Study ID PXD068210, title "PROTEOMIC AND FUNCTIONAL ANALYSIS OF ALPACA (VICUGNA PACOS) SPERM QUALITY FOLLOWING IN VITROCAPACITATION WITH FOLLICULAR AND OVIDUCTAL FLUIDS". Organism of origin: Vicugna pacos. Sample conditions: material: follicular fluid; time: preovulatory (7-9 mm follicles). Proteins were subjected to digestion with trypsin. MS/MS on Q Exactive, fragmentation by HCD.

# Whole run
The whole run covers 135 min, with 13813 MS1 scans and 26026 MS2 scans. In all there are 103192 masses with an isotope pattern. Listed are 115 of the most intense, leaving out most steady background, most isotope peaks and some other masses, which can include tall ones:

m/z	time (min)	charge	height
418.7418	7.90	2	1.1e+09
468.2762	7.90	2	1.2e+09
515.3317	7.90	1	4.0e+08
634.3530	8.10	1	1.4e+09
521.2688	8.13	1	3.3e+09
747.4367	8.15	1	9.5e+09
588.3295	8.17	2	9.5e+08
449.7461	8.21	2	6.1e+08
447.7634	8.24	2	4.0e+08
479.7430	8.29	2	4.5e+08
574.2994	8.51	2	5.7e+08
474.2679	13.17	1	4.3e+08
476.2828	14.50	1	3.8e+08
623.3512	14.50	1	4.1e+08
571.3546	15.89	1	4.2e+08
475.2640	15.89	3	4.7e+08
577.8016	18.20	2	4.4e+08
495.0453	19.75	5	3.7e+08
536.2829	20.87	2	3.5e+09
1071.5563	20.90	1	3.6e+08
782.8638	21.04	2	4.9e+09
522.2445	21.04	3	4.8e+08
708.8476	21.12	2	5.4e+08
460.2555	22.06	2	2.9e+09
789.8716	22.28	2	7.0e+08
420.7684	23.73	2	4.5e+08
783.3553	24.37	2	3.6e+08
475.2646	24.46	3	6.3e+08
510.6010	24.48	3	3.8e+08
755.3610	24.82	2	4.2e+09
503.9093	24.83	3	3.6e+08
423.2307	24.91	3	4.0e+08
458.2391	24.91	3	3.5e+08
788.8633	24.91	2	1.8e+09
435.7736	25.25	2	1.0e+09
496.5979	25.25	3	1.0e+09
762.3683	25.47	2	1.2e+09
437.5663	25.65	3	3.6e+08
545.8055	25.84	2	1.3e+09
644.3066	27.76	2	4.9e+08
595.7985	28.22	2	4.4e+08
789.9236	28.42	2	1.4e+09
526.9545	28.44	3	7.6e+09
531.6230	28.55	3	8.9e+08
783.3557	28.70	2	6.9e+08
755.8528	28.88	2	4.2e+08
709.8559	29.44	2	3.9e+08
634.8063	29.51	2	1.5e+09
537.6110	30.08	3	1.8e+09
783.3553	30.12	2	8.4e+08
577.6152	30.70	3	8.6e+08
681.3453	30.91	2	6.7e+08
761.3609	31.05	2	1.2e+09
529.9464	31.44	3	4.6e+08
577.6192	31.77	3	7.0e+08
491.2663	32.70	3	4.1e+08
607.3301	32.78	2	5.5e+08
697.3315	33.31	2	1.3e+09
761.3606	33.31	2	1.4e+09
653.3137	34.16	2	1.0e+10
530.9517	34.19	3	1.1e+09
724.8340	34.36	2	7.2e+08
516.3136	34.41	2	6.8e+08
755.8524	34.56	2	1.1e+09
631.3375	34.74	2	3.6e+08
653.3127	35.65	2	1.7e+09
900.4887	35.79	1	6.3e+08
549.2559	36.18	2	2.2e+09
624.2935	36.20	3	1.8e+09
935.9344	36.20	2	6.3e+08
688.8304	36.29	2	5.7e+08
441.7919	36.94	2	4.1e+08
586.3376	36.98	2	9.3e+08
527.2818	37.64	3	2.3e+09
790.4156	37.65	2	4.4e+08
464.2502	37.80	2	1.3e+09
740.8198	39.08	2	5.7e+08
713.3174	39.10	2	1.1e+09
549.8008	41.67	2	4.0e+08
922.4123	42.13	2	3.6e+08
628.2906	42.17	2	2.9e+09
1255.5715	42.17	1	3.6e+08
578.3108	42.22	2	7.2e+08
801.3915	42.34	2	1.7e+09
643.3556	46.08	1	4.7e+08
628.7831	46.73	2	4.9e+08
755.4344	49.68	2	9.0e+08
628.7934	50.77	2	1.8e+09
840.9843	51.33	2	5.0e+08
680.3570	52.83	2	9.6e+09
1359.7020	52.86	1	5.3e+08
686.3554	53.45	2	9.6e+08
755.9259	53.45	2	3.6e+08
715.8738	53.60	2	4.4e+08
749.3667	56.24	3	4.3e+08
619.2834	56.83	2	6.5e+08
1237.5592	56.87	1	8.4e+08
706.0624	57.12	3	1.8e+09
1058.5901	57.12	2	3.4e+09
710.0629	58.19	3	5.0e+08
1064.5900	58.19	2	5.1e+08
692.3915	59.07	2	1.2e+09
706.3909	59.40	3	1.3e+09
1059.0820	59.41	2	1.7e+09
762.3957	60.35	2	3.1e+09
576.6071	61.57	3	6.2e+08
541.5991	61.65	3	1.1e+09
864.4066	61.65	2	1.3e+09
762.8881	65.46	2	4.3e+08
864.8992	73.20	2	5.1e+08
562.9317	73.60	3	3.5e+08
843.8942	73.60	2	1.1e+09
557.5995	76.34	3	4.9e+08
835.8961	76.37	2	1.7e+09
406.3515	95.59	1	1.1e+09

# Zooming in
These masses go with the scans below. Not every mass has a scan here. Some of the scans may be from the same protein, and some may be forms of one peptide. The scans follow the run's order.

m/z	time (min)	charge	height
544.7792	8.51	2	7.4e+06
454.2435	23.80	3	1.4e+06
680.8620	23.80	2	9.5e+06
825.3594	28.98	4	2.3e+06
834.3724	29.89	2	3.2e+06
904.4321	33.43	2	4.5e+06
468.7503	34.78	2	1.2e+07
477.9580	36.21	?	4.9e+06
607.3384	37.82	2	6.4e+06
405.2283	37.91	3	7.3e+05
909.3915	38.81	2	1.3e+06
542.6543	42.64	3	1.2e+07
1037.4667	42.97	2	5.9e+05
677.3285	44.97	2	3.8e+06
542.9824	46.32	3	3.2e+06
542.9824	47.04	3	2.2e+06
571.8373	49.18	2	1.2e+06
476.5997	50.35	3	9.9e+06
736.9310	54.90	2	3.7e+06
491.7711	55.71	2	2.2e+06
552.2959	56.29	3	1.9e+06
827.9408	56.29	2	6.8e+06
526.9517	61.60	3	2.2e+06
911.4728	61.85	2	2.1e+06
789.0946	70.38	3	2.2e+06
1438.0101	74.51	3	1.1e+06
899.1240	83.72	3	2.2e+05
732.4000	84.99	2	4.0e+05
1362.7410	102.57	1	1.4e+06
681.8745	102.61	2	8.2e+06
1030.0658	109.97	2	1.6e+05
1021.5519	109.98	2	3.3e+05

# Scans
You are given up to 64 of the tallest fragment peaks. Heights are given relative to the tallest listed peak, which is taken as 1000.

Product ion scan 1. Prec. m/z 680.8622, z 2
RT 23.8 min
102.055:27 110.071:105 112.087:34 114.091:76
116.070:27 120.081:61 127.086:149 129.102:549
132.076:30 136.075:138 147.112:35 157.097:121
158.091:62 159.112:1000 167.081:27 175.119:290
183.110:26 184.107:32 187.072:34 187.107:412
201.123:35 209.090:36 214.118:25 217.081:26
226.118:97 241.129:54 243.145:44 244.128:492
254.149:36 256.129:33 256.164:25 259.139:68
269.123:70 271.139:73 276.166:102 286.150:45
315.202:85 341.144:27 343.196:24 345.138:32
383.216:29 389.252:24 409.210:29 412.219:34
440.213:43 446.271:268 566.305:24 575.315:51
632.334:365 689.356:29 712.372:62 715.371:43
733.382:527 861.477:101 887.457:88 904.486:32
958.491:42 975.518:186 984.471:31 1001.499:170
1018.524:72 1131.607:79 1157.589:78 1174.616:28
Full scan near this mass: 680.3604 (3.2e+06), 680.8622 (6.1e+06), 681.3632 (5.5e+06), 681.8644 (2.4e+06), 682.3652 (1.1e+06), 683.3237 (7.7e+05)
Matches: {"SVGVNK[Carbamyl]TGEGITR": 0.90}
Source protein: Kininogen-1 (KNG1, A0A6I9IV69)
Fragment ions:
159.11 → a2
129.10 → internal-VG-28
733.38 → y7
244.13 → b3
187.11 → b2
632.33 → y6
175.12 → y1
446.27 → y4
1001.50 → y9-17
157.10 → internal-VG
276.17 → y2
226.12 → b3-18
887.46 → y8-17
315.20 → a4
1157.59 → y11-17
271.14 → internal-GVN
1018.52 → y9
259.14 → y2-17
158.09 → y1-17
575.32 → y5
286.15 → internal-NK[Carbamyl]
715.37 → y7-18
440.21 → b5-17
187.07 → internal-GE
112.09 → R-17 immonium
345.14 → internal-TGEG
904.49 → y8
1174.62 → y11
102.06 → E immonium
214.12 → internal-VN
256.16 → internal-VGV
389.25 → y3
343.20 → b4

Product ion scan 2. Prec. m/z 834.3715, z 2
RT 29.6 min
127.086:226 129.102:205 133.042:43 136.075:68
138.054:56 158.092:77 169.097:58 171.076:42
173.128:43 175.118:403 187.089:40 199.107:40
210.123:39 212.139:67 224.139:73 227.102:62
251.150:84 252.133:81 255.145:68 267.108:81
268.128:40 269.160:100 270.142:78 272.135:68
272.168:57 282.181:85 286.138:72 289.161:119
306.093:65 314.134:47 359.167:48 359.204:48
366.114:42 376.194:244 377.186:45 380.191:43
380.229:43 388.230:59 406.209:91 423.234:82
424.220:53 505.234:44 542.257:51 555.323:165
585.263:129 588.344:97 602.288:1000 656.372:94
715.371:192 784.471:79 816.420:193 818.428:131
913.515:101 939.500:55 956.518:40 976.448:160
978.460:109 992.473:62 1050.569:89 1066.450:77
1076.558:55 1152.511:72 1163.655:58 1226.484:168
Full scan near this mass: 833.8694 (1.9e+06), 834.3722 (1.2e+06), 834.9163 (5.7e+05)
Matches: no confident match

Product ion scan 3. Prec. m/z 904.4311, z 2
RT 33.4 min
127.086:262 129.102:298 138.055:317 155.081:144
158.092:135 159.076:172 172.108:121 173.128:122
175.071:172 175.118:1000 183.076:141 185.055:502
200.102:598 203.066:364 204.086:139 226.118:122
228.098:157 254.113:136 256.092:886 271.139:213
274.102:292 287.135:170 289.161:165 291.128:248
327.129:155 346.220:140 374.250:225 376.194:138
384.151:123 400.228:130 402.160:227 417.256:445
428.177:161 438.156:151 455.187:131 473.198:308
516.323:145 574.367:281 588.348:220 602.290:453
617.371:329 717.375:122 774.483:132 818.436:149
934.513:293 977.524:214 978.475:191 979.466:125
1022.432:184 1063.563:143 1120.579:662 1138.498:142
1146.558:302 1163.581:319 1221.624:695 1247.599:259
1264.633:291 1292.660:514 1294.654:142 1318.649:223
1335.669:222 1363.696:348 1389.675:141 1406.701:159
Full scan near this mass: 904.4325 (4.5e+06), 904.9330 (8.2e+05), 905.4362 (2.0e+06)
Matches: {"DSAQAATGEC[Carbamidomethyl]TVTVAK[Carbamyl]R": 0.90}
Source protein: Kininogen-1 (KNG1, A0A6I9IV69)
Fragment ions:
175.12 → y1
256.09 → b3-18
200.10 → internal-AQ
185.06 → b2-18
417.26 → y3
203.07 → b2
617.37 → y5
1163.58 → y10
473.20 → b5
1146.56 → y10-17
274.10 → b3
1264.63 → y11
1247.60 → y11-17
402.16 → b4
1318.65 → y12-17
1335.67 → y12
977.52 → y8
271.14 → internal-AQA
159.08 → internal-SA
175.07 → a2
287.14 → internal-SAQ
1406.70 → y13
516.32 → y4
1389.68 → y13-17
346.22 → y2
158.09 → y1-17
455.19 → b5-18
400.23 → y3-17
384.15 → b4-18
172.11 → internal-AQ-28

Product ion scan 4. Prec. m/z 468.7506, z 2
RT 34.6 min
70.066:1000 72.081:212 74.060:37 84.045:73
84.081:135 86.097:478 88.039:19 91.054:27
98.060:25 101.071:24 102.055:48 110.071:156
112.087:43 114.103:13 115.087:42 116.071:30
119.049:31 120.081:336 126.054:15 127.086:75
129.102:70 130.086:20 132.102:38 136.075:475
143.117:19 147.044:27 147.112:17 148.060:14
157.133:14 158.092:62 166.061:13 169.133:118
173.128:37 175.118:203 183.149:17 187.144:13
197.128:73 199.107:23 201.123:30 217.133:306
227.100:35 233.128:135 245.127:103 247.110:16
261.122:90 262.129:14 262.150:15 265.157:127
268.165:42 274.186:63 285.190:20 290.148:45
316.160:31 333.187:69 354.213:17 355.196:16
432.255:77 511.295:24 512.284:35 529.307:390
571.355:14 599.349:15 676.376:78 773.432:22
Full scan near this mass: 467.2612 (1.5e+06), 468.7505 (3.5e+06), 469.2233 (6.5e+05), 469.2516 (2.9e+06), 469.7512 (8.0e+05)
Matches: {"YPFPVASR": 0.99}
Source protein: Complement C2 (C2, A0A6I9IPG5)
Fragment ions:
70.07 → P immonium
136.08 → Y immonium
529.31 → y5
120.08 → F immonium
217.13 → internal-PF-28
72.08 → V immonium
175.12 → y1
233.13 → a2
265.16 → y5^2+
169.13 → internal-PV-28
245.13 → internal-PF
261.12 → b2
676.38 → y6
432.26 → y4
197.13 → internal-PV
333.19 → y3
158.09 → y1-17
112.09 → R-17 immonium
268.17 → internal-PVA
512.28 → y5-17
316.16 → y3-17
511.30 → y5-18
773.43 → y7
355.20 → internal-PVAS
262.15 → y2

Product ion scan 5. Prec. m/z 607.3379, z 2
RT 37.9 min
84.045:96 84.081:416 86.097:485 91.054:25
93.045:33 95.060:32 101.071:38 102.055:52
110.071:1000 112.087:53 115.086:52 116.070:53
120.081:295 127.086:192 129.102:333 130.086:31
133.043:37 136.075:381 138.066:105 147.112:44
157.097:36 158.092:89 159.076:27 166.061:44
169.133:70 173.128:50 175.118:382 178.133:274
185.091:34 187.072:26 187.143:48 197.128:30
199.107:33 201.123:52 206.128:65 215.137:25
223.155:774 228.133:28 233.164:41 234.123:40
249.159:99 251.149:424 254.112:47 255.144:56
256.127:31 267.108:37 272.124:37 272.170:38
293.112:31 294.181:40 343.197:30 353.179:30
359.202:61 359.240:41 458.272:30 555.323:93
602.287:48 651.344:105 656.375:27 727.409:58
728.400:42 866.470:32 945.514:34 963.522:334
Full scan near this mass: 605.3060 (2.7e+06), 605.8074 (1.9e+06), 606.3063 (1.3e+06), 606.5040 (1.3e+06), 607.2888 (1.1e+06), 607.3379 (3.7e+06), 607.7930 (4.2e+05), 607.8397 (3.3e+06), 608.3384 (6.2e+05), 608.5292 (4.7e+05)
Matches: {"HLPSSVFSALR": 0.90}
Source protein: Carboxypeptidase N subunit 2 (CPN2, A0ABM5DDR9)
Fragment ions:
110.07 → H immonium
223.16 → a2
86.10 → L/I immonium
251.15 → b2
175.12 → y1
963.52 → y9
120.08 → F immonium
158.09 → y1-17
112.09 → R-17 immonium
254.11 → internal-PSS-18
359.24 → y3
272.12 → internal-PSS
157.10 → internal-PS-28
945.51 → y9-18
185.09 → internal-PS
866.47 → y8
159.08 → internal-SA

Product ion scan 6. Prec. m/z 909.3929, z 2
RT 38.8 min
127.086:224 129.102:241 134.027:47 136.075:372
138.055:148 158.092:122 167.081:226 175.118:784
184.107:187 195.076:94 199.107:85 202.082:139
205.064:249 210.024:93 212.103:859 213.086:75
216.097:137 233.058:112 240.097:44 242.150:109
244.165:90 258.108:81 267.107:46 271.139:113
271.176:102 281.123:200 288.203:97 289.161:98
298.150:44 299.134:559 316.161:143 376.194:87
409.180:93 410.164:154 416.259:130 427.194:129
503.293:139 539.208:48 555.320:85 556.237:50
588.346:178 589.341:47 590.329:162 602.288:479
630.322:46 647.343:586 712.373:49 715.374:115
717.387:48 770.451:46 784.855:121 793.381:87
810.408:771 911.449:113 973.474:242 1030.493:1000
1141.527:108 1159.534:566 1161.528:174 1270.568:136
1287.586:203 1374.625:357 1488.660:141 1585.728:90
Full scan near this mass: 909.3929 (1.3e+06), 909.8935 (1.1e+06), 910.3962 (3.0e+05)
Matches: {"C[Carbamidomethyl]APNSQEGYYGSSGALR picked at isotope +1": 0.60, "C[Carbamidomethyl]APN[Deamidated]SQEGYYGSSGALR": 0.30}
The 1 Da shift has two readings: isotope or deamidation.
Source protein: Inhibitor of carbonic anhydrase-like (LOC102544716, A0A6J3AKN9)
Fragment ions (first sequence):
1030.49 → y10
212.10 → internal-PN
175.12 → y1
810.41 → y8
647.34 → y7
1159.53 → y11
299.13 → internal-PNS
136.08 → Y immonium
1374.63 → y13
973.47 → y9
1287.59 → y12
281.12 → internal-PNS-18
184.11 → internal-PN-28
590.33 → y6
1488.66 → y14
503.29 → y5
202.08 → internal-NS
216.10 → internal-SQ
1270.57 → y12-17
416.26 → y4
427.19 → internal-PNSQ
158.09 → y1-17
784.86 → y15-17^2+
242.15 → internal-GAL
1141.53 → y11-18
271.18 → y2-17
288.20 → y2
1585.73 → y15
793.38 → y15^2+
258.11 → internal-QE
556.24 → internal-PNSQE
630.32 → y7-17
240.10 → internal-QE-18

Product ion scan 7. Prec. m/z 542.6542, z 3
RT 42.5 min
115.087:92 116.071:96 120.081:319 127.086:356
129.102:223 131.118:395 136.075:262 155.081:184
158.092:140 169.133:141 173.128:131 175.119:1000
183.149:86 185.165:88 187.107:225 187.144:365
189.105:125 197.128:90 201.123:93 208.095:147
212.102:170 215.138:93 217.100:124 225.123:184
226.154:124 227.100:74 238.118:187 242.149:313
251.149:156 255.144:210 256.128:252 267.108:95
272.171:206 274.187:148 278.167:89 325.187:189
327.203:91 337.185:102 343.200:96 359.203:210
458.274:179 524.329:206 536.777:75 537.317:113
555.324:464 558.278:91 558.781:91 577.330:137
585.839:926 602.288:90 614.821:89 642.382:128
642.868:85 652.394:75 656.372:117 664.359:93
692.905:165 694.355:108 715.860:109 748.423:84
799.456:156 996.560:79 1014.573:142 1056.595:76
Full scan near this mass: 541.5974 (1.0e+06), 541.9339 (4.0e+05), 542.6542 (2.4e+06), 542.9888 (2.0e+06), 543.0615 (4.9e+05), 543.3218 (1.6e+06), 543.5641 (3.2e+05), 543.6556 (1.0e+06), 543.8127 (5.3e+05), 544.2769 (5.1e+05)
Matches: {"LQTLPGTVFQPLRR": 0.90}
Source protein: Carboxypeptidase N subunit 2 (CPN2, A0ABM5DDR9)
Fragment ions:
175.12 → y1
585.84 → y10^2+
120.08 → F immonium
242.15 → b2
256.13 → internal-PGT
524.33 → y4-17
325.19 → b3-18
238.12 → internal-PGT-18
225.12 → b2-17
458.27 → y7^2+
692.91 → y12^2+
799.46 → y6-17
158.09 → y1-17
577.33 → y10-17^2+
642.38 → y11^2+
537.32 → y9^2+
343.20 → b3
748.42 → y13-17^2+
1056.60 → y9-17
652.39 → y5-17

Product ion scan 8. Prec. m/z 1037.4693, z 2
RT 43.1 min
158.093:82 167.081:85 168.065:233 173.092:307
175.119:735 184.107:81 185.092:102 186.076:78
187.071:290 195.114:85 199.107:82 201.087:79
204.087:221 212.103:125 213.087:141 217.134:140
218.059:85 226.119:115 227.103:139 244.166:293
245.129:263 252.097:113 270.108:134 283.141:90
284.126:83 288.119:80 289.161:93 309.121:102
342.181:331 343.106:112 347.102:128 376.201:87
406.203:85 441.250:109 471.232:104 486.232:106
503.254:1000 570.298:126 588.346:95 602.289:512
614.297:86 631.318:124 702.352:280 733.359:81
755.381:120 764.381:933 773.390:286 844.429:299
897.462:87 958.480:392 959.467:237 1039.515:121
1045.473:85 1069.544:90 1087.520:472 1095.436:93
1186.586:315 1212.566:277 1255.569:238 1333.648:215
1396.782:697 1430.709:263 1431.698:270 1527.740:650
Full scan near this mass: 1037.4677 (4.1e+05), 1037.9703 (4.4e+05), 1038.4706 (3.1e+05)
Matches: {"EAC[Carbamidomethyl]GEPPFVENAAAQPSSGR": 0.99}
Source protein: Coagulation factor XIII B chain (F13B, A0ABM5C885)
Fragment ions:
503.25 → y5
764.38 → y15^2+
175.12 → y1
1527.74 → y15
1087.52 → y11
958.48 → y10
342.18 → internal-PPF
1186.59 → y12
173.09 → a2
844.43 → y9
187.07 → internal-GE
773.39 → y8
702.35 → y7
245.13 → internal-PF
1430.71 → y14
1333.65 → y13
217.13 → internal-PF-28
227.10 → internal-EP
347.10 → internal-C[Carbamidomethyl]GE
631.32 → y6
755.38 → y8-18
226.12 → internal-QP
343.11 → b3-18
441.25 → internal-PPFV
486.23 → y5-17
471.23 → y10-17^2+
185.09 → internal-PS
614.30 → y6-17
195.11 → internal-PP
167.08 → internal-PS-18
406.20 → y4
218.06 → internal-C[Carbamidomethyl]G
284.13 → internal-GEP
158.09 → y1-17
199.11 → internal-EP-28
201.09 → b2

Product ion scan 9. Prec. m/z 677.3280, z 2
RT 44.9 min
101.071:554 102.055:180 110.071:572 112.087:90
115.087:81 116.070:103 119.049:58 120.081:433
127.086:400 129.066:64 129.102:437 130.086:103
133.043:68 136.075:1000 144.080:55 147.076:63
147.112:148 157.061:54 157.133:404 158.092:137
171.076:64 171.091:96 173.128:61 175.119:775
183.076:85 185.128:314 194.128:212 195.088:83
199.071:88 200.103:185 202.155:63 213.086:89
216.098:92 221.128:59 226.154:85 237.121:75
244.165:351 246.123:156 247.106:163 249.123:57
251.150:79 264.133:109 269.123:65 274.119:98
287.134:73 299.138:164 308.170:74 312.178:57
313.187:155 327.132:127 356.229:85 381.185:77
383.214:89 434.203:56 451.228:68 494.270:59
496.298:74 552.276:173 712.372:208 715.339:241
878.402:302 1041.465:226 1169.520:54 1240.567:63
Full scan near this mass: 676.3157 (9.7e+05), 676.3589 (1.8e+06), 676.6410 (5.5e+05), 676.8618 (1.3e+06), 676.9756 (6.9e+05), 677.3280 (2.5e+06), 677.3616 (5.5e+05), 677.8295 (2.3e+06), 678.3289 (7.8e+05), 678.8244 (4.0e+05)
Matches: {"IAQYYYTFER": 0.99}
Source protein: Coagulation factor XIII B chain (F13B, A0ABM5C885)
Fragment ions:
136.08 → Y immonium
175.12 → y1
101.07 → Q immonium
120.08 → F immonium
157.13 → a2
185.13 → b2
878.40 → y6
715.34 → y5
1041.47 → y7
200.10 → internal-AQ
102.06 → E immonium
552.28 → y4
299.14 → internal-YY-28
313.19 → b3
158.09 → y1-17
327.13 → internal-YY
112.09 → R-17 immonium
287.13 → y2-17
451.23 → y3
1240.57 → y9
221.13 → internal-TF-28
249.12 → internal-TF
434.20 → y3-17
1169.52 → y8

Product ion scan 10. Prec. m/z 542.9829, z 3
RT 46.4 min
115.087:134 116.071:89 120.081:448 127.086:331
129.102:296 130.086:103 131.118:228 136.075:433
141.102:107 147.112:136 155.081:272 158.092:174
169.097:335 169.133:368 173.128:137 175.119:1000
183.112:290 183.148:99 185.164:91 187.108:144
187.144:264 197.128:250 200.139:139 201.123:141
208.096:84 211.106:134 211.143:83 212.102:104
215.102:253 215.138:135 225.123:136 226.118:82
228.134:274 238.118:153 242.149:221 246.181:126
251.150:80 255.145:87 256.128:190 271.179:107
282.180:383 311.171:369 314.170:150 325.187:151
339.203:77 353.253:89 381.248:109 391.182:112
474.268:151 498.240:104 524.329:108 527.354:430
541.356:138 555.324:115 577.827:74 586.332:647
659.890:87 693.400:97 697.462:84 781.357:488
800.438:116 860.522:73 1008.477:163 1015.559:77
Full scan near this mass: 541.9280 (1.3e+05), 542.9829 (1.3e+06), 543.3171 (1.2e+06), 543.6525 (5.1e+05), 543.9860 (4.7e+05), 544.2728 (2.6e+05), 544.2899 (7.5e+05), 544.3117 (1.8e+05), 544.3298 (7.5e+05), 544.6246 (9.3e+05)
Compared with scan 7, this peptide measures about 0.99 Da heavier. The peaks in common include scan 7's b2 and y1. Shifted by that mass, divided by the ion's charge: that scan's y10^2+ to 586.33, y12^2+ to 693.40.
Matches: {"LQTLPGTVFQ[Deamidated]PLRR": 0.65}
Source protein: Carboxypeptidase N subunit 2 (CPN2, A0ABM5DDR9), if the peptide is right
Fragment ions:
175.12 → y1
586.33 → y10^2+
120.08 → F immonium
242.15 → b2
256.13 → internal-PGT
158.09 → y1-17
238.12 → internal-PGT-18
325.19 → b3-18
541.36 → y4
225.12 → b2-17
800.44 → y6-17
524.33 → y4-17
271.18 → y4^2+
693.40 → y12^2+

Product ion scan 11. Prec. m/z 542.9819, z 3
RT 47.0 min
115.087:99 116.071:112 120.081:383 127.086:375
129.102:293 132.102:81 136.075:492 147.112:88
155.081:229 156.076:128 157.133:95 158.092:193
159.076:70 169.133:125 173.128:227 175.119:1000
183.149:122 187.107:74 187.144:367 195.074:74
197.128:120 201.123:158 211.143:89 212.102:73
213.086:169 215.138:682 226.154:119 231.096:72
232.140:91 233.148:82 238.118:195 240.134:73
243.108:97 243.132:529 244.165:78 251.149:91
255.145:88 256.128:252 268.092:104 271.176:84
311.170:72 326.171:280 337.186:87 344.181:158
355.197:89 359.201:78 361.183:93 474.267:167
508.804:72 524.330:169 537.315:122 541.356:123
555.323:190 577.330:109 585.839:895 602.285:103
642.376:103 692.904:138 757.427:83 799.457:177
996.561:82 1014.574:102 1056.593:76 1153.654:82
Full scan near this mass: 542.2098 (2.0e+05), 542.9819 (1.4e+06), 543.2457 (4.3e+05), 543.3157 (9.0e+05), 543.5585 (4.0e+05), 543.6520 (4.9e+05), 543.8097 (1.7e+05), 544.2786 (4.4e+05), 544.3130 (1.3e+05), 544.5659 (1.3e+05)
Compared with scan 7, the neutral mass is about 0.98 Da heavier. The peaks in common include scan 7's y1, y9^2+, y10^2+, y11^2+ and y12^2+. Moved by the same mass: scan 7's b2 to 243.13, b3 to 344.18.
Matches: {"LQ[Deamidated]TLPGTVFQPLRR": 0.99}
Source protein: Carboxypeptidase N subunit 2 (CPN2, A0ABM5DDR9)
Fragment ions:
175.12 → y1
585.84 → y10^2+
215.14 → a2
243.13 → b2
120.08 → F immonium
127.09 → internal-PG-28
326.17 → b3-18
256.13 → internal-PGT
155.08 → internal-PG
173.13 → internal-TV-28
238.12 → internal-PGT-18
158.09 → y1-17
799.46 → y6-17
213.09 → internal-Q[Deamidated]T-18
524.33 → y4-17
201.12 → internal-TV
344.18 → b3
692.90 → y12^2+
541.36 → y4
183.15 → internal-LP-28
537.32 → y9^2+
577.33 → y10-17^2+
642.38 → y11^2+
211.14 → internal-LP
355.20 → internal-PGTV
757.43 → y13^2+
1153.65 → y10-17
1056.59 → y9-17
508.80 → y8^2+
231.10 → internal-Q[Deamidated]T
159.08 → internal-GT

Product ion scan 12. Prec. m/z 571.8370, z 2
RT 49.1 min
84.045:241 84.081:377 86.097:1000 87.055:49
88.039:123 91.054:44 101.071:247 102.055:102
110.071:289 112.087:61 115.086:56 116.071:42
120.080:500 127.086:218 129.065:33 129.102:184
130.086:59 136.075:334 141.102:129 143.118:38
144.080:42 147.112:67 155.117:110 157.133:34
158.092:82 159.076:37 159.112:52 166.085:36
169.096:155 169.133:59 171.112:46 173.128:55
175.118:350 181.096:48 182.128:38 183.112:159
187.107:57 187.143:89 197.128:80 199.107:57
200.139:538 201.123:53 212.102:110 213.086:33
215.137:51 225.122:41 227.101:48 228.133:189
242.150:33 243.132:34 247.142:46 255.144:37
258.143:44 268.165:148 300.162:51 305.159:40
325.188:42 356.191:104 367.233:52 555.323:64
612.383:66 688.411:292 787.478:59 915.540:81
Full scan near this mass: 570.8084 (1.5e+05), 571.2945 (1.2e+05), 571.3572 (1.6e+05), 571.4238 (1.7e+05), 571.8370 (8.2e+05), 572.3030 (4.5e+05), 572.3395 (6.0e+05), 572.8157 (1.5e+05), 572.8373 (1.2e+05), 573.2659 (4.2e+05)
Matches: {"NIQVPAVVFR": 0.40}
Source protein: Fibulin-1 (FBLN1, A0ABM5E9G4), if the peptide is right
Fragment ions:
86.10 → L/I immonium
200.14 → a2
120.08 → F immonium
175.12 → y1
688.41 → y6
101.07 → Q immonium
84.05 → Q-17 immonium
228.13 → b2
169.10 → internal-PA
268.17 → internal-VPA
141.10 → internal-PA-28
356.19 → b3
158.09 → y1-17
915.54 → y8
197.13 → internal-VP
112.09 → R-17 immonium
169.13 → internal-VP-28
787.48 → y7
367.23 → internal-VPAV
87.06 → a1
247.14 → internal-VF
171.11 → internal-AV
325.19 → internal-QVP
305.16 → y2-17
143.12 → internal-AV-28
242.15 → internal-IQ

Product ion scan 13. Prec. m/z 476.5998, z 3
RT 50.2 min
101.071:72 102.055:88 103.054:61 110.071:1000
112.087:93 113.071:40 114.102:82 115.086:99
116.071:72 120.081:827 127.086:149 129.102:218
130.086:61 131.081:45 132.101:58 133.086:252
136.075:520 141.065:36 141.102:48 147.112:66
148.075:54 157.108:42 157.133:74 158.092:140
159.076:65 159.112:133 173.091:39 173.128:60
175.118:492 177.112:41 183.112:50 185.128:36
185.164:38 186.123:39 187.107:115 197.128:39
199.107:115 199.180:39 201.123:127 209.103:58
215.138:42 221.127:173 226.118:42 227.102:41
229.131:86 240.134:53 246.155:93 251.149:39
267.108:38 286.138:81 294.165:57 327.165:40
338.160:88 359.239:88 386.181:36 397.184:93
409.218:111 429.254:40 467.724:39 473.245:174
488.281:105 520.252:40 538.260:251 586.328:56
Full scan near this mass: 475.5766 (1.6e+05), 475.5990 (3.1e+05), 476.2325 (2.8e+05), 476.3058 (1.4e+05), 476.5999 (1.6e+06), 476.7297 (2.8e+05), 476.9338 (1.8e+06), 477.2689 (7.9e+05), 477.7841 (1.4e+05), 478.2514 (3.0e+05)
Matches: none found

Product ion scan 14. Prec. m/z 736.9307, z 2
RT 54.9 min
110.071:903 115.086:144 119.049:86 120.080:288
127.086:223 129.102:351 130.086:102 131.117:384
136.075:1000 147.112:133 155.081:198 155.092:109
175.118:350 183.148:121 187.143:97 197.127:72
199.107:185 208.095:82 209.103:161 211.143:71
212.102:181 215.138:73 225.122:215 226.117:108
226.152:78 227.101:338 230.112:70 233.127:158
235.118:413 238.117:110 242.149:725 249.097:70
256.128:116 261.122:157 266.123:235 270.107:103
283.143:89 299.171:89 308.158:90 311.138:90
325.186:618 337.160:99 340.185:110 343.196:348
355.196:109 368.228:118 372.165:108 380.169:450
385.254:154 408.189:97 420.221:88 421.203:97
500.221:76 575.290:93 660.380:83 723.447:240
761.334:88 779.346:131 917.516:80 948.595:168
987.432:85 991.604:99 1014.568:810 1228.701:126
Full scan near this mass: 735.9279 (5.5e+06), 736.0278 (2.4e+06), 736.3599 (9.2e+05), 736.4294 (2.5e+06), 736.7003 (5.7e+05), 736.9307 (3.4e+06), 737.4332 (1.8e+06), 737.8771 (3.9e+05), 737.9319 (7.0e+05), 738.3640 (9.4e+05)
Matches: {"LQTLPGTVFQPLR picked at isotope +3": 0.99}
Source protein: Carboxypeptidase N subunit 2 (CPN2, A0ABM5DDR9)
Fragment ions:
1014.57 → y9
242.15 → b2
325.19 → b3-18
175.12 → y1
343.20 → b3
120.08 → F immonium
225.12 → b2-17
385.25 → y3
1228.70 → y11
368.23 → y3-17
256.13 → internal-PGT
238.12 → internal-PGT-18
355.20 → internal-PGTV
660.38 → y5
917.52 → y8

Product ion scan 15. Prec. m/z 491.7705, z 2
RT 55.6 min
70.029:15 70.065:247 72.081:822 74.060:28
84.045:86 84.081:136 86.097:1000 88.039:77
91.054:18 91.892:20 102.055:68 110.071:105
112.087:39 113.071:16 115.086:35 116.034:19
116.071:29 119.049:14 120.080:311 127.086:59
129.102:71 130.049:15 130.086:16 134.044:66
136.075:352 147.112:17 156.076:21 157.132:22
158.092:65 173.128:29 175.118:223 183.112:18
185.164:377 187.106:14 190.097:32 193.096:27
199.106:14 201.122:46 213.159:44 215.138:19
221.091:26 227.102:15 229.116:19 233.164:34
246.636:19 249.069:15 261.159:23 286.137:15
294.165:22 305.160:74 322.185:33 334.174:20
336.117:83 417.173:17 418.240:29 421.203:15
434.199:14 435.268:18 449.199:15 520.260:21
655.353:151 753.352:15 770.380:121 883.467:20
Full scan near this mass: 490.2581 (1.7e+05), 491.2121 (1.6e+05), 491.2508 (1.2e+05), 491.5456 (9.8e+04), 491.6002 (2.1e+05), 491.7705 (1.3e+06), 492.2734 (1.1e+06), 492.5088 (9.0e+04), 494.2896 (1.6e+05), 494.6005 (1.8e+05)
Matches: {"VLDGYLFR": 0.99}
Source protein: Maltase-glucoamylase isoform X1 (MGAM, A0ABM5DHN1)
Fragment ions:
86.10 → L/I immonium
72.08 → V immonium
185.16 → a2
136.08 → Y immonium
120.08 → F immonium
175.12 → y1
655.35 → y5
770.38 → y6
336.12 → internal-DGY
88.04 → D immonium
305.16 → y2-17
158.09 → y1-17
201.12 → internal-LD-28
213.16 → b2
112.09 → R-17 immonium
233.16 → internal-LF-28
322.19 → y2
418.24 → y3-17
193.10 → internal-GY-28
221.09 → internal-GY
261.16 → internal-LF
334.17 → internal-GYL
883.47 → y7
229.12 → internal-LD
435.27 → y3
449.20 → internal-LDGY
753.35 → y6-17
286.14 → internal-LDG

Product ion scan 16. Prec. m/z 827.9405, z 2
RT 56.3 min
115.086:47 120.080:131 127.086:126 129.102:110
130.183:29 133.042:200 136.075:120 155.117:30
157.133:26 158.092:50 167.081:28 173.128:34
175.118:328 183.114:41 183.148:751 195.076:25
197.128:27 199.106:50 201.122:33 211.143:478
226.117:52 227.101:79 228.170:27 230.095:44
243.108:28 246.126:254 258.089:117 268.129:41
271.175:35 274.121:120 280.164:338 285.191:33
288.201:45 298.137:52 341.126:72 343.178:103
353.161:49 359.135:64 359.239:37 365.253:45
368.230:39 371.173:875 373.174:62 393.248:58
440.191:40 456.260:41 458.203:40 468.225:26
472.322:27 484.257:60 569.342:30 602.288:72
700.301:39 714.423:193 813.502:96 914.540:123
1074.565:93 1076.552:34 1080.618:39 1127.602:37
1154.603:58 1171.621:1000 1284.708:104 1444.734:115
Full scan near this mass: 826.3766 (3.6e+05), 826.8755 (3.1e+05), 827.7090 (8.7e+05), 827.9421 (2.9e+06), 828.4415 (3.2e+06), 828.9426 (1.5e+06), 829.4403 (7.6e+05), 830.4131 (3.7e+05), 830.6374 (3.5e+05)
Matches: {"PIC[Carbamidomethyl]LPC[Carbamidomethyl]TVGANLALR": 0.99}
Source protein: Complement C2 (C2, A0A6I9IPG5)
Fragment ions:
1171.62 → y11
371.17 → b3
183.15 → a2
211.14 → b2
175.12 → y1
246.13 → internal-IC[Carbamidomethyl]-28
133.04 → C(cam) immonium
714.42 → y7
914.54 → y9
274.12 → internal-IC[Carbamidomethyl]
258.09 → internal-PC[Carbamidomethyl]
1444.73 → y13
1284.71 → y12
343.18 → a3
1074.57 → y10
341.13 → internal-PC[Carbamidomethyl]T-18
359.14 → internal-PC[Carbamidomethyl]T
484.26 → b4
1154.60 → y11-17
158.09 → y1-17
353.16 → b3-18
288.20 → y2
230.10 → internal-PC[Carbamidomethyl]-28
456.26 → a4
183.11 → internal-TV-18
458.20 → internal-PC[Carbamidomethyl]TV
359.24 → y3
271.18 → y2-17
173.13 → internal-TV-28
201.12 → internal-TV
569.34 → y5-17
243.11 → internal-GAN
472.32 → y4

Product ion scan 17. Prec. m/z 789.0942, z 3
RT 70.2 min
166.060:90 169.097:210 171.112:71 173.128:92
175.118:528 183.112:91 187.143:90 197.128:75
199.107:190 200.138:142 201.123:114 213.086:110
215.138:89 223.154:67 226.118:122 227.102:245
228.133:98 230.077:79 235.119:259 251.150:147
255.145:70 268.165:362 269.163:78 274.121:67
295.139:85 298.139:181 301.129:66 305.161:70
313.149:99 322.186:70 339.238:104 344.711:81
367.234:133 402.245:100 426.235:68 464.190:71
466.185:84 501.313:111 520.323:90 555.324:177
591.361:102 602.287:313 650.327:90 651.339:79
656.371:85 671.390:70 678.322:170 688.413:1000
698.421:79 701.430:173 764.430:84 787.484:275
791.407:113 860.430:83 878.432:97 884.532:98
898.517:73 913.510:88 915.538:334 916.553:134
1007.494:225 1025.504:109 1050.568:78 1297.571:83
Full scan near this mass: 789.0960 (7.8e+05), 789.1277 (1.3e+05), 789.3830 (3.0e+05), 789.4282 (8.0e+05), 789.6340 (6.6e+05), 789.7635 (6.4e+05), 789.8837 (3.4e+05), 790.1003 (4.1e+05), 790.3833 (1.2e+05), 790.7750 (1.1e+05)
Matches: {"ITYYHLSFPTNIQVPAVVFR": 0.99}
Source protein: Fibulin-1 (FBLN1, A0ABM5E9G4)
Fragment ions:
688.41 → y6
175.12 → y1
268.17 → internal-VPA
915.54 → y8
787.48 → y7
1007.49 → b8-18
169.10 → internal-PA
199.11 → internal-PT
678.32 → b5
251.15 → internal-HL
200.14 → internal-NI-28
367.23 → internal-VPAV
201.12 → internal-LS
791.41 → b6
1025.50 → b8
591.36 → y5
313.15 → internal-PTN
228.13 → internal-NI
878.43 → b7
173.13 → internal-LS-28
183.11 → internal-LS-18
520.32 → y4
650.33 → a5
187.14 → a2
215.14 → b2
295.14 → internal-PTN-18
860.43 → b7-18
344.71 → y6^2+
197.13 → b2-18
898.52 → y8-17
171.11 → internal-AV
464.19 → internal-YYH
671.39 → y6-17
322.19 → y2
305.16 → y2-17
426.24 → internal-PTNI
223.15 → internal-HL-28
301.13 → internal-YH

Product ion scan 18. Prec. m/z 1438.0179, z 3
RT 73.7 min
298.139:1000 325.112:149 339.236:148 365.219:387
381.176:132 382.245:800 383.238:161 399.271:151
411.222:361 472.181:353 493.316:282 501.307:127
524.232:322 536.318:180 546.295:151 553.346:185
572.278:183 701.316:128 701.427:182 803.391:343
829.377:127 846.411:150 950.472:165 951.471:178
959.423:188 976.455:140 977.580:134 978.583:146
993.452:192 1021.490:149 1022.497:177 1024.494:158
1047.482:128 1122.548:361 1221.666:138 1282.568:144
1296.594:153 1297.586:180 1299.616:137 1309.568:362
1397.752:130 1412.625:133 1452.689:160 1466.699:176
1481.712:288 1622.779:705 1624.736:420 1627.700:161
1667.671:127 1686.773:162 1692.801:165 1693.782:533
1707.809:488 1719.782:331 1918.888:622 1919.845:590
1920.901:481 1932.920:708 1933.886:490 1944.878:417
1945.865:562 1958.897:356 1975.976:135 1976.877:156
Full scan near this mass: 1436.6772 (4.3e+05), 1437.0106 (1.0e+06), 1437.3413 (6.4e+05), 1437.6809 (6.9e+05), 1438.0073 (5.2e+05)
Matches: unassigned

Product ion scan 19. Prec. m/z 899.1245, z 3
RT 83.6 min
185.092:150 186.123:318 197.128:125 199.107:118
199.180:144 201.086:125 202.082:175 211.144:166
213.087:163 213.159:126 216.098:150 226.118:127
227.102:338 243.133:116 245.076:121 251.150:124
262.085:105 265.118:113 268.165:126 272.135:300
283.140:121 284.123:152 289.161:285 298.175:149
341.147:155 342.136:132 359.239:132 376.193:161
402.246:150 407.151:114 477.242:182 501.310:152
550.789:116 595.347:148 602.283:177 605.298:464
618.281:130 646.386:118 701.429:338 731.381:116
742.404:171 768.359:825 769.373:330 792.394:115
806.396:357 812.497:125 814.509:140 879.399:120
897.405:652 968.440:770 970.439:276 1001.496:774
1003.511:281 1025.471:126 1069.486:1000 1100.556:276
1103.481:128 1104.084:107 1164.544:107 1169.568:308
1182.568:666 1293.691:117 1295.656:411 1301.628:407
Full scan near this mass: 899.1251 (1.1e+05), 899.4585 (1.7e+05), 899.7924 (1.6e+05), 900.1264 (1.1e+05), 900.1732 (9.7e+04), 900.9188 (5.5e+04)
Matches: {"LPSPSLFGSDVSNVLLTAEYQTSNR": 0.99}
Source protein: Maltase-glucoamylase isoform X1 (MGAM, A0ABM5DHN1)
Fragment ions:
1069.49 → y9
768.36 → y6
1001.50 → b10
968.44 → y8
1182.57 → y10
897.41 → y7
605.30 → y5
1295.66 → y11
1301.63 → b13
1169.57 → b12-18
272.14 → y2-17
289.16 → y2
1100.56 → b11
477.24 → y4
202.08 → internal-SN
742.40 → b7
211.14 → b2
376.19 → y3
185.09 → internal-PS
298.18 → b3
595.35 → b6
213.16 → internal-VL
201.09 → internal-AE
879.40 → y7-18

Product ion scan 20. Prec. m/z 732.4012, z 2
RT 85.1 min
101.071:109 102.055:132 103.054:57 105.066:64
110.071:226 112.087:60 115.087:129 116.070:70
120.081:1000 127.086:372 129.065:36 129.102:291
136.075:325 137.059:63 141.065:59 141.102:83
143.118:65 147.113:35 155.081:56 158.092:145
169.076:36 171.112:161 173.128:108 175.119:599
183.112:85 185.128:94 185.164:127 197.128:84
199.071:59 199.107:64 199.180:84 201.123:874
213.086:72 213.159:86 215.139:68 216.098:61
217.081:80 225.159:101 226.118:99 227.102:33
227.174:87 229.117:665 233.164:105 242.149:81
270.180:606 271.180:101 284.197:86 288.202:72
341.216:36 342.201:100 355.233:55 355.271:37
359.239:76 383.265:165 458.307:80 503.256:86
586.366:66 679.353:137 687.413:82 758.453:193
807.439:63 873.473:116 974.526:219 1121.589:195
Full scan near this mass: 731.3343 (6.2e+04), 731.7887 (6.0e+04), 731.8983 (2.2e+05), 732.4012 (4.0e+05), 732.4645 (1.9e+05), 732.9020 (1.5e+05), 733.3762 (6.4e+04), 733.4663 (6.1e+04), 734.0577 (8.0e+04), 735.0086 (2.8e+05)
Matches: {"DLLFTDATQGLLR picked at isotope +1": 0.99}
Source protein: Inhibitor of carbonic anhydrase-like (LOC102544716, A0A6J3AKN9)
Fragment ions:
120.08 → F immonium
201.12 → a2
229.12 → b2
175.12 → y1
974.53 → y9
1121.59 → y10
758.45 → y7
171.11 → internal-GL
158.09 → y1-17
873.47 → y8
101.07 → Q immonium
342.20 → b3
227.17 → internal-LL
284.20 → internal-GLL
199.18 → internal-LL-28
687.41 → y6
458.31 → y4
217.08 → internal-TD
288.20 → y2
586.37 → y5
143.12 → internal-GL-28
112.09 → R-17 immonium
199.07 → internal-TD-18

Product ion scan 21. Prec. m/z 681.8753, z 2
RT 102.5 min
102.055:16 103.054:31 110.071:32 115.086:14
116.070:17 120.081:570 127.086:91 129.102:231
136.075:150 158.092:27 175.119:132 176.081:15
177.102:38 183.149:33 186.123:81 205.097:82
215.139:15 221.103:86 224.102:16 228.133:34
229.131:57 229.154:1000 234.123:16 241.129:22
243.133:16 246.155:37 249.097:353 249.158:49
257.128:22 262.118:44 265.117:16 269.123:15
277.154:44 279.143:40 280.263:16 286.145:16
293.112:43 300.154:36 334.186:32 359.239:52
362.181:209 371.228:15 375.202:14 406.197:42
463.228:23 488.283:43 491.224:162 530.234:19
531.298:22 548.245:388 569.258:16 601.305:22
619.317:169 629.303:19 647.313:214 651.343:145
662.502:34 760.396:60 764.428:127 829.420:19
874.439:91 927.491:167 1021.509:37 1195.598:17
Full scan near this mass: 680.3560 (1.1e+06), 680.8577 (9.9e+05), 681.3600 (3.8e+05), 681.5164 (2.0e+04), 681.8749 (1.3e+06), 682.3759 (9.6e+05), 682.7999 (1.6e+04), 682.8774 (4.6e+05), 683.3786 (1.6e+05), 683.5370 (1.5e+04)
Matches: {"[Gln->pyro-Glu]-QHLEGVLNFLPL": 0.99}
Source protein: Complement C2 (C2, A0A6I9IPG5)
Fragment ions:
229.15 → y2
120.08 → F immonium
548.25 → b5
249.10 → b2
647.31 → b6
362.18 → b3
619.32 → a6
491.22 → b4
874.44 → b8
221.10 → a2
760.40 → b7
262.12 → internal-NF
488.28 → internal-LNFL
1021.51 → b9
300.15 → internal-LEG
228.13 → internal-LN
110.07 → H immonium
334.19 → a3
463.23 → a4
530.23 → b5-18
629.30 → b6-18
234.12 → internal-NF-28
102.06 → E immonium
243.13 → internal-LE
215.14 → internal-LE-28
375.20 → internal-LNF

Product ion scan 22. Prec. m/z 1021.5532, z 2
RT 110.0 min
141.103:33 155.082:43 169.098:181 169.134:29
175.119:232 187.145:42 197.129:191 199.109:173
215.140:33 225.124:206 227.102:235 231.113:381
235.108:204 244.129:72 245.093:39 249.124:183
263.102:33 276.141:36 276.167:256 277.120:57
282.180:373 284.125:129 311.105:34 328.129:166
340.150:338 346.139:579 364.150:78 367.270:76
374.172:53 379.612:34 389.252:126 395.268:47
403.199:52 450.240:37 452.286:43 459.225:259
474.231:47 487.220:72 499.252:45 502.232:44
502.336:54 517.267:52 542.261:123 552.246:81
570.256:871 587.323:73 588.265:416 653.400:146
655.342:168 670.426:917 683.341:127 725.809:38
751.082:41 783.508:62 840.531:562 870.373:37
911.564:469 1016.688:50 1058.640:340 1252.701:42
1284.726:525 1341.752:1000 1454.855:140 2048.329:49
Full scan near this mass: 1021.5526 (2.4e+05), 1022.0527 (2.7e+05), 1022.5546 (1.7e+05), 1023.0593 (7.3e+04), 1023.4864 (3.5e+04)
Matches: {"[Gln->pyro-Glu]-QLDFTLGPEFAGLPALITR": 0.99}
Source protein: Maltase-glucoamylase isoform X1 (MGAM, A0ABM5DHN1)
Fragment ions:
1341.75 → y13
670.43 → y6
570.26 → b5-18
346.14 → internal-DFT-18
840.53 → y8
1284.73 → y12
911.56 → y9
588.27 → b5
231.11 → internal-FT-18
282.18 → internal-LPA
1058.64 → y10
340.15 → b3
459.23 → a4
276.17 → y2
227.10 → internal-PE
175.12 → y1
225.12 → b2
235.11 → internal-DF-28
197.13 → a2
249.12 → internal-FT
169.10 → internal-PA
199.11 → internal-PE-28
653.40 → y6-17
1454.86 → y14
284.13 → internal-GPE
683.34 → b6-18
389.25 → y3
364.15 → internal-DFT
487.22 → b4
783.51 → y7
277.12 → internal-EF
502.34 → y4
374.17 → internal-PEF
395.27 → internal-LPAL
502.23 → internal-PEFAG
155.08 → internal-GP
187.15 → internal-TL-28
141.10 → internal-PA-28
263.10 → internal-DF
215.14 → internal-TL

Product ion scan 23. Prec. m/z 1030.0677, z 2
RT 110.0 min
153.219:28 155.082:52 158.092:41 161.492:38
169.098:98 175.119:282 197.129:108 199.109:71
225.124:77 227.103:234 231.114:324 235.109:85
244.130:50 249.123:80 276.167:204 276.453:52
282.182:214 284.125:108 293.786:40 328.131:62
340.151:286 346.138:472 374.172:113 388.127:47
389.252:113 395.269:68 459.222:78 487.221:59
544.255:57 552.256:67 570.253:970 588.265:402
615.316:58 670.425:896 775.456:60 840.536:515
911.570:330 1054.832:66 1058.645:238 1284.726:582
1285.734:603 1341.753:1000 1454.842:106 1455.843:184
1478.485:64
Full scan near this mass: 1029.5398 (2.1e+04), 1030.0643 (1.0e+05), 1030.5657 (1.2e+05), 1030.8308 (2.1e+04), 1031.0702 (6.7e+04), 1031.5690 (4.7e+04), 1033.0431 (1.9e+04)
Relative to scan 22, the neutral mass is about 17.03 Da heavier. Recurring here: scan 22's y3, y6, y8, y9, y10, y12, y13 and y14.
Matches: {"QLDFTLGPEFAGLPALITR": 0.99}
Source protein: Maltase-glucoamylase isoform X1 (MGAM, A0ABM5DHN1)
Fragment ions:
1341.75 → y13
670.43 → y6
1285.73 → y12 isotope
1284.73 → y12
840.54 → y8
588.27 → b5-17
911.57 → y9
231.11 → internal-FT-18
340.15 → b3-17
175.12 → y1
1058.65 → y10
227.10 → internal-PE
282.18 → internal-LPA
276.17 → y2
1455.84 → y14 isotope
389.25 → y3
374.17 → internal-PEF
284.13 → internal-GPE
1454.84 → y14
169.10 → internal-PA
249.12 → internal-FT
225.12 → b2-17
199.11 → internal-PE-28
395.27 → internal-LPAL
487.22 → b4-17
615.32 → internal-PEFAGL
155.08 → internal-GP
158.09 → y1-17

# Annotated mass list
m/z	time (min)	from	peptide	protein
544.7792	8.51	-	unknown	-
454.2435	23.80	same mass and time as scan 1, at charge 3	SVGVNK[Carbamyl]TGEGITR	KNG1
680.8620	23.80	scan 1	SVGVNK[Carbamyl]TGEGITR	KNG1
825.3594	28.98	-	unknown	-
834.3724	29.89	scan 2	unknown	-
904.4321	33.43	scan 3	DSAQAATGEC[Carbamidomethyl]TVTVAK[Carbamyl]R	KNG1
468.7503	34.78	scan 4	YPFPVASR	Complement C2 (A0A6I9IPG5)
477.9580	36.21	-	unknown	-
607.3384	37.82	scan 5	HLPSSVFSALR	CPN2
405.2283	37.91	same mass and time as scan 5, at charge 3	HLPSSVFSALR	CPN2
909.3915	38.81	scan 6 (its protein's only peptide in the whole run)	C[Carbamidomethyl]APNSQEGYYGSSGALR picked at isotope +1 (uncertain)	Inhibitor of carbonic anhydrase-like (A0A6J3AKN9) (rests on one peptide)
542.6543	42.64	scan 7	LQTLPGTVFQPLRR	CPN2
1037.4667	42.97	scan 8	EAC[Carbamidomethyl]GEPPFVENAAAQPSSGR	F13B
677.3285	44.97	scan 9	IAQYYYTFER	F13B
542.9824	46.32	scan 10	LQTLPGTVFQ[Deamidated]PLRR (uncertain)	CPN2, if the peptide is right
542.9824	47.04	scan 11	LQ[Deamidated]TLPGTVFQPLRR	CPN2
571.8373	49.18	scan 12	NIQVPAVVFR (only a guess)	FBLN1, if the peptide is right
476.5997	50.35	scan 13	unknown	-
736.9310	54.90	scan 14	LQTLPGTVFQPLR picked at isotope +3	CPN2
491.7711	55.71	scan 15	VLDGYLFR	MGAM
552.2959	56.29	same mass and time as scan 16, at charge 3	PIC[Carbamidomethyl]LPC[Carbamidomethyl]TVGANLALR	Complement C2 (A0A6I9IPG5)
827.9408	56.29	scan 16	PIC[Carbamidomethyl]LPC[Carbamidomethyl]TVGANLALR	Complement C2 (A0A6I9IPG5)
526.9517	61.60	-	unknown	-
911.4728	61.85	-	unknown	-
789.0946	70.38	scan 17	ITYYHLSFPTNIQVPAVVFR	FBLN1
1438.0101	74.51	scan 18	unknown	-
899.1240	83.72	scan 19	LPSPSLFGSDVSNVLLTAEYQTSNR	MGAM
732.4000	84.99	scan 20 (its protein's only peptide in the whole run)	DLLFTDATQGLLR picked at isotope +1	Inhibitor of carbonic anhydrase-like (A0A6J3AKN9) (rests on one peptide)
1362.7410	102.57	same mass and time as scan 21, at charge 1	[Gln->pyro-Glu]-QHLEGVLNFLPL	Complement C2 (A0A6I9IPG5)
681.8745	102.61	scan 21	[Gln->pyro-Glu]-QHLEGVLNFLPL	Complement C2 (A0A6I9IPG5)
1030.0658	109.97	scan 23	QLDFTLGPEFAGLPALITR	MGAM
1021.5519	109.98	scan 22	[Gln->pyro-Glu]-QLDFTLGPEFAGLPALITR	MGAM

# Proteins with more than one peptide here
- Scans 1 and 3: 2 peptides of Kininogen-1 (KNG1, A0A6I9IV69). These scans cover residues 98-114 and 390-402 of its 427 residues.
- Scans 4, 16 and 21: 3 peptides of Complement C2 (C2, A0A6I9IPG5). These scans cover residues 56-63, 579-593 and 740-751 of its 751 residues.
- Scans 5, 7, 11 and 14: 3 peptides of Carboxypeptidase N subunit 2 (CPN2, A0ABM5DDR9). These scans cover residues 157-170 and 255-265 of its 547 residues. Scan 10 may belong here too.
- Scans 6 and 20: 2 peptides of Inhibitor of carbonic anhydrase-like (LOC102544716, A0A6J3AKN9). These scans cover residues 310-322 and 527-543 of its 699 residues.
- Scans 8 and 9: 2 peptides of Coagulation factor XIII B chain (F13B, A0ABM5C885). These scans cover residues 35-44 and 334-353 of its 661 residues.
- Scans 15, 19, 22 and 23: 3 peptides of Maltase-glucoamylase isoform X1 (MGAM, A0ABM5DHN1). These scans cover residues 143-167, 543-550 and 1272-1290 of its 1845 residues.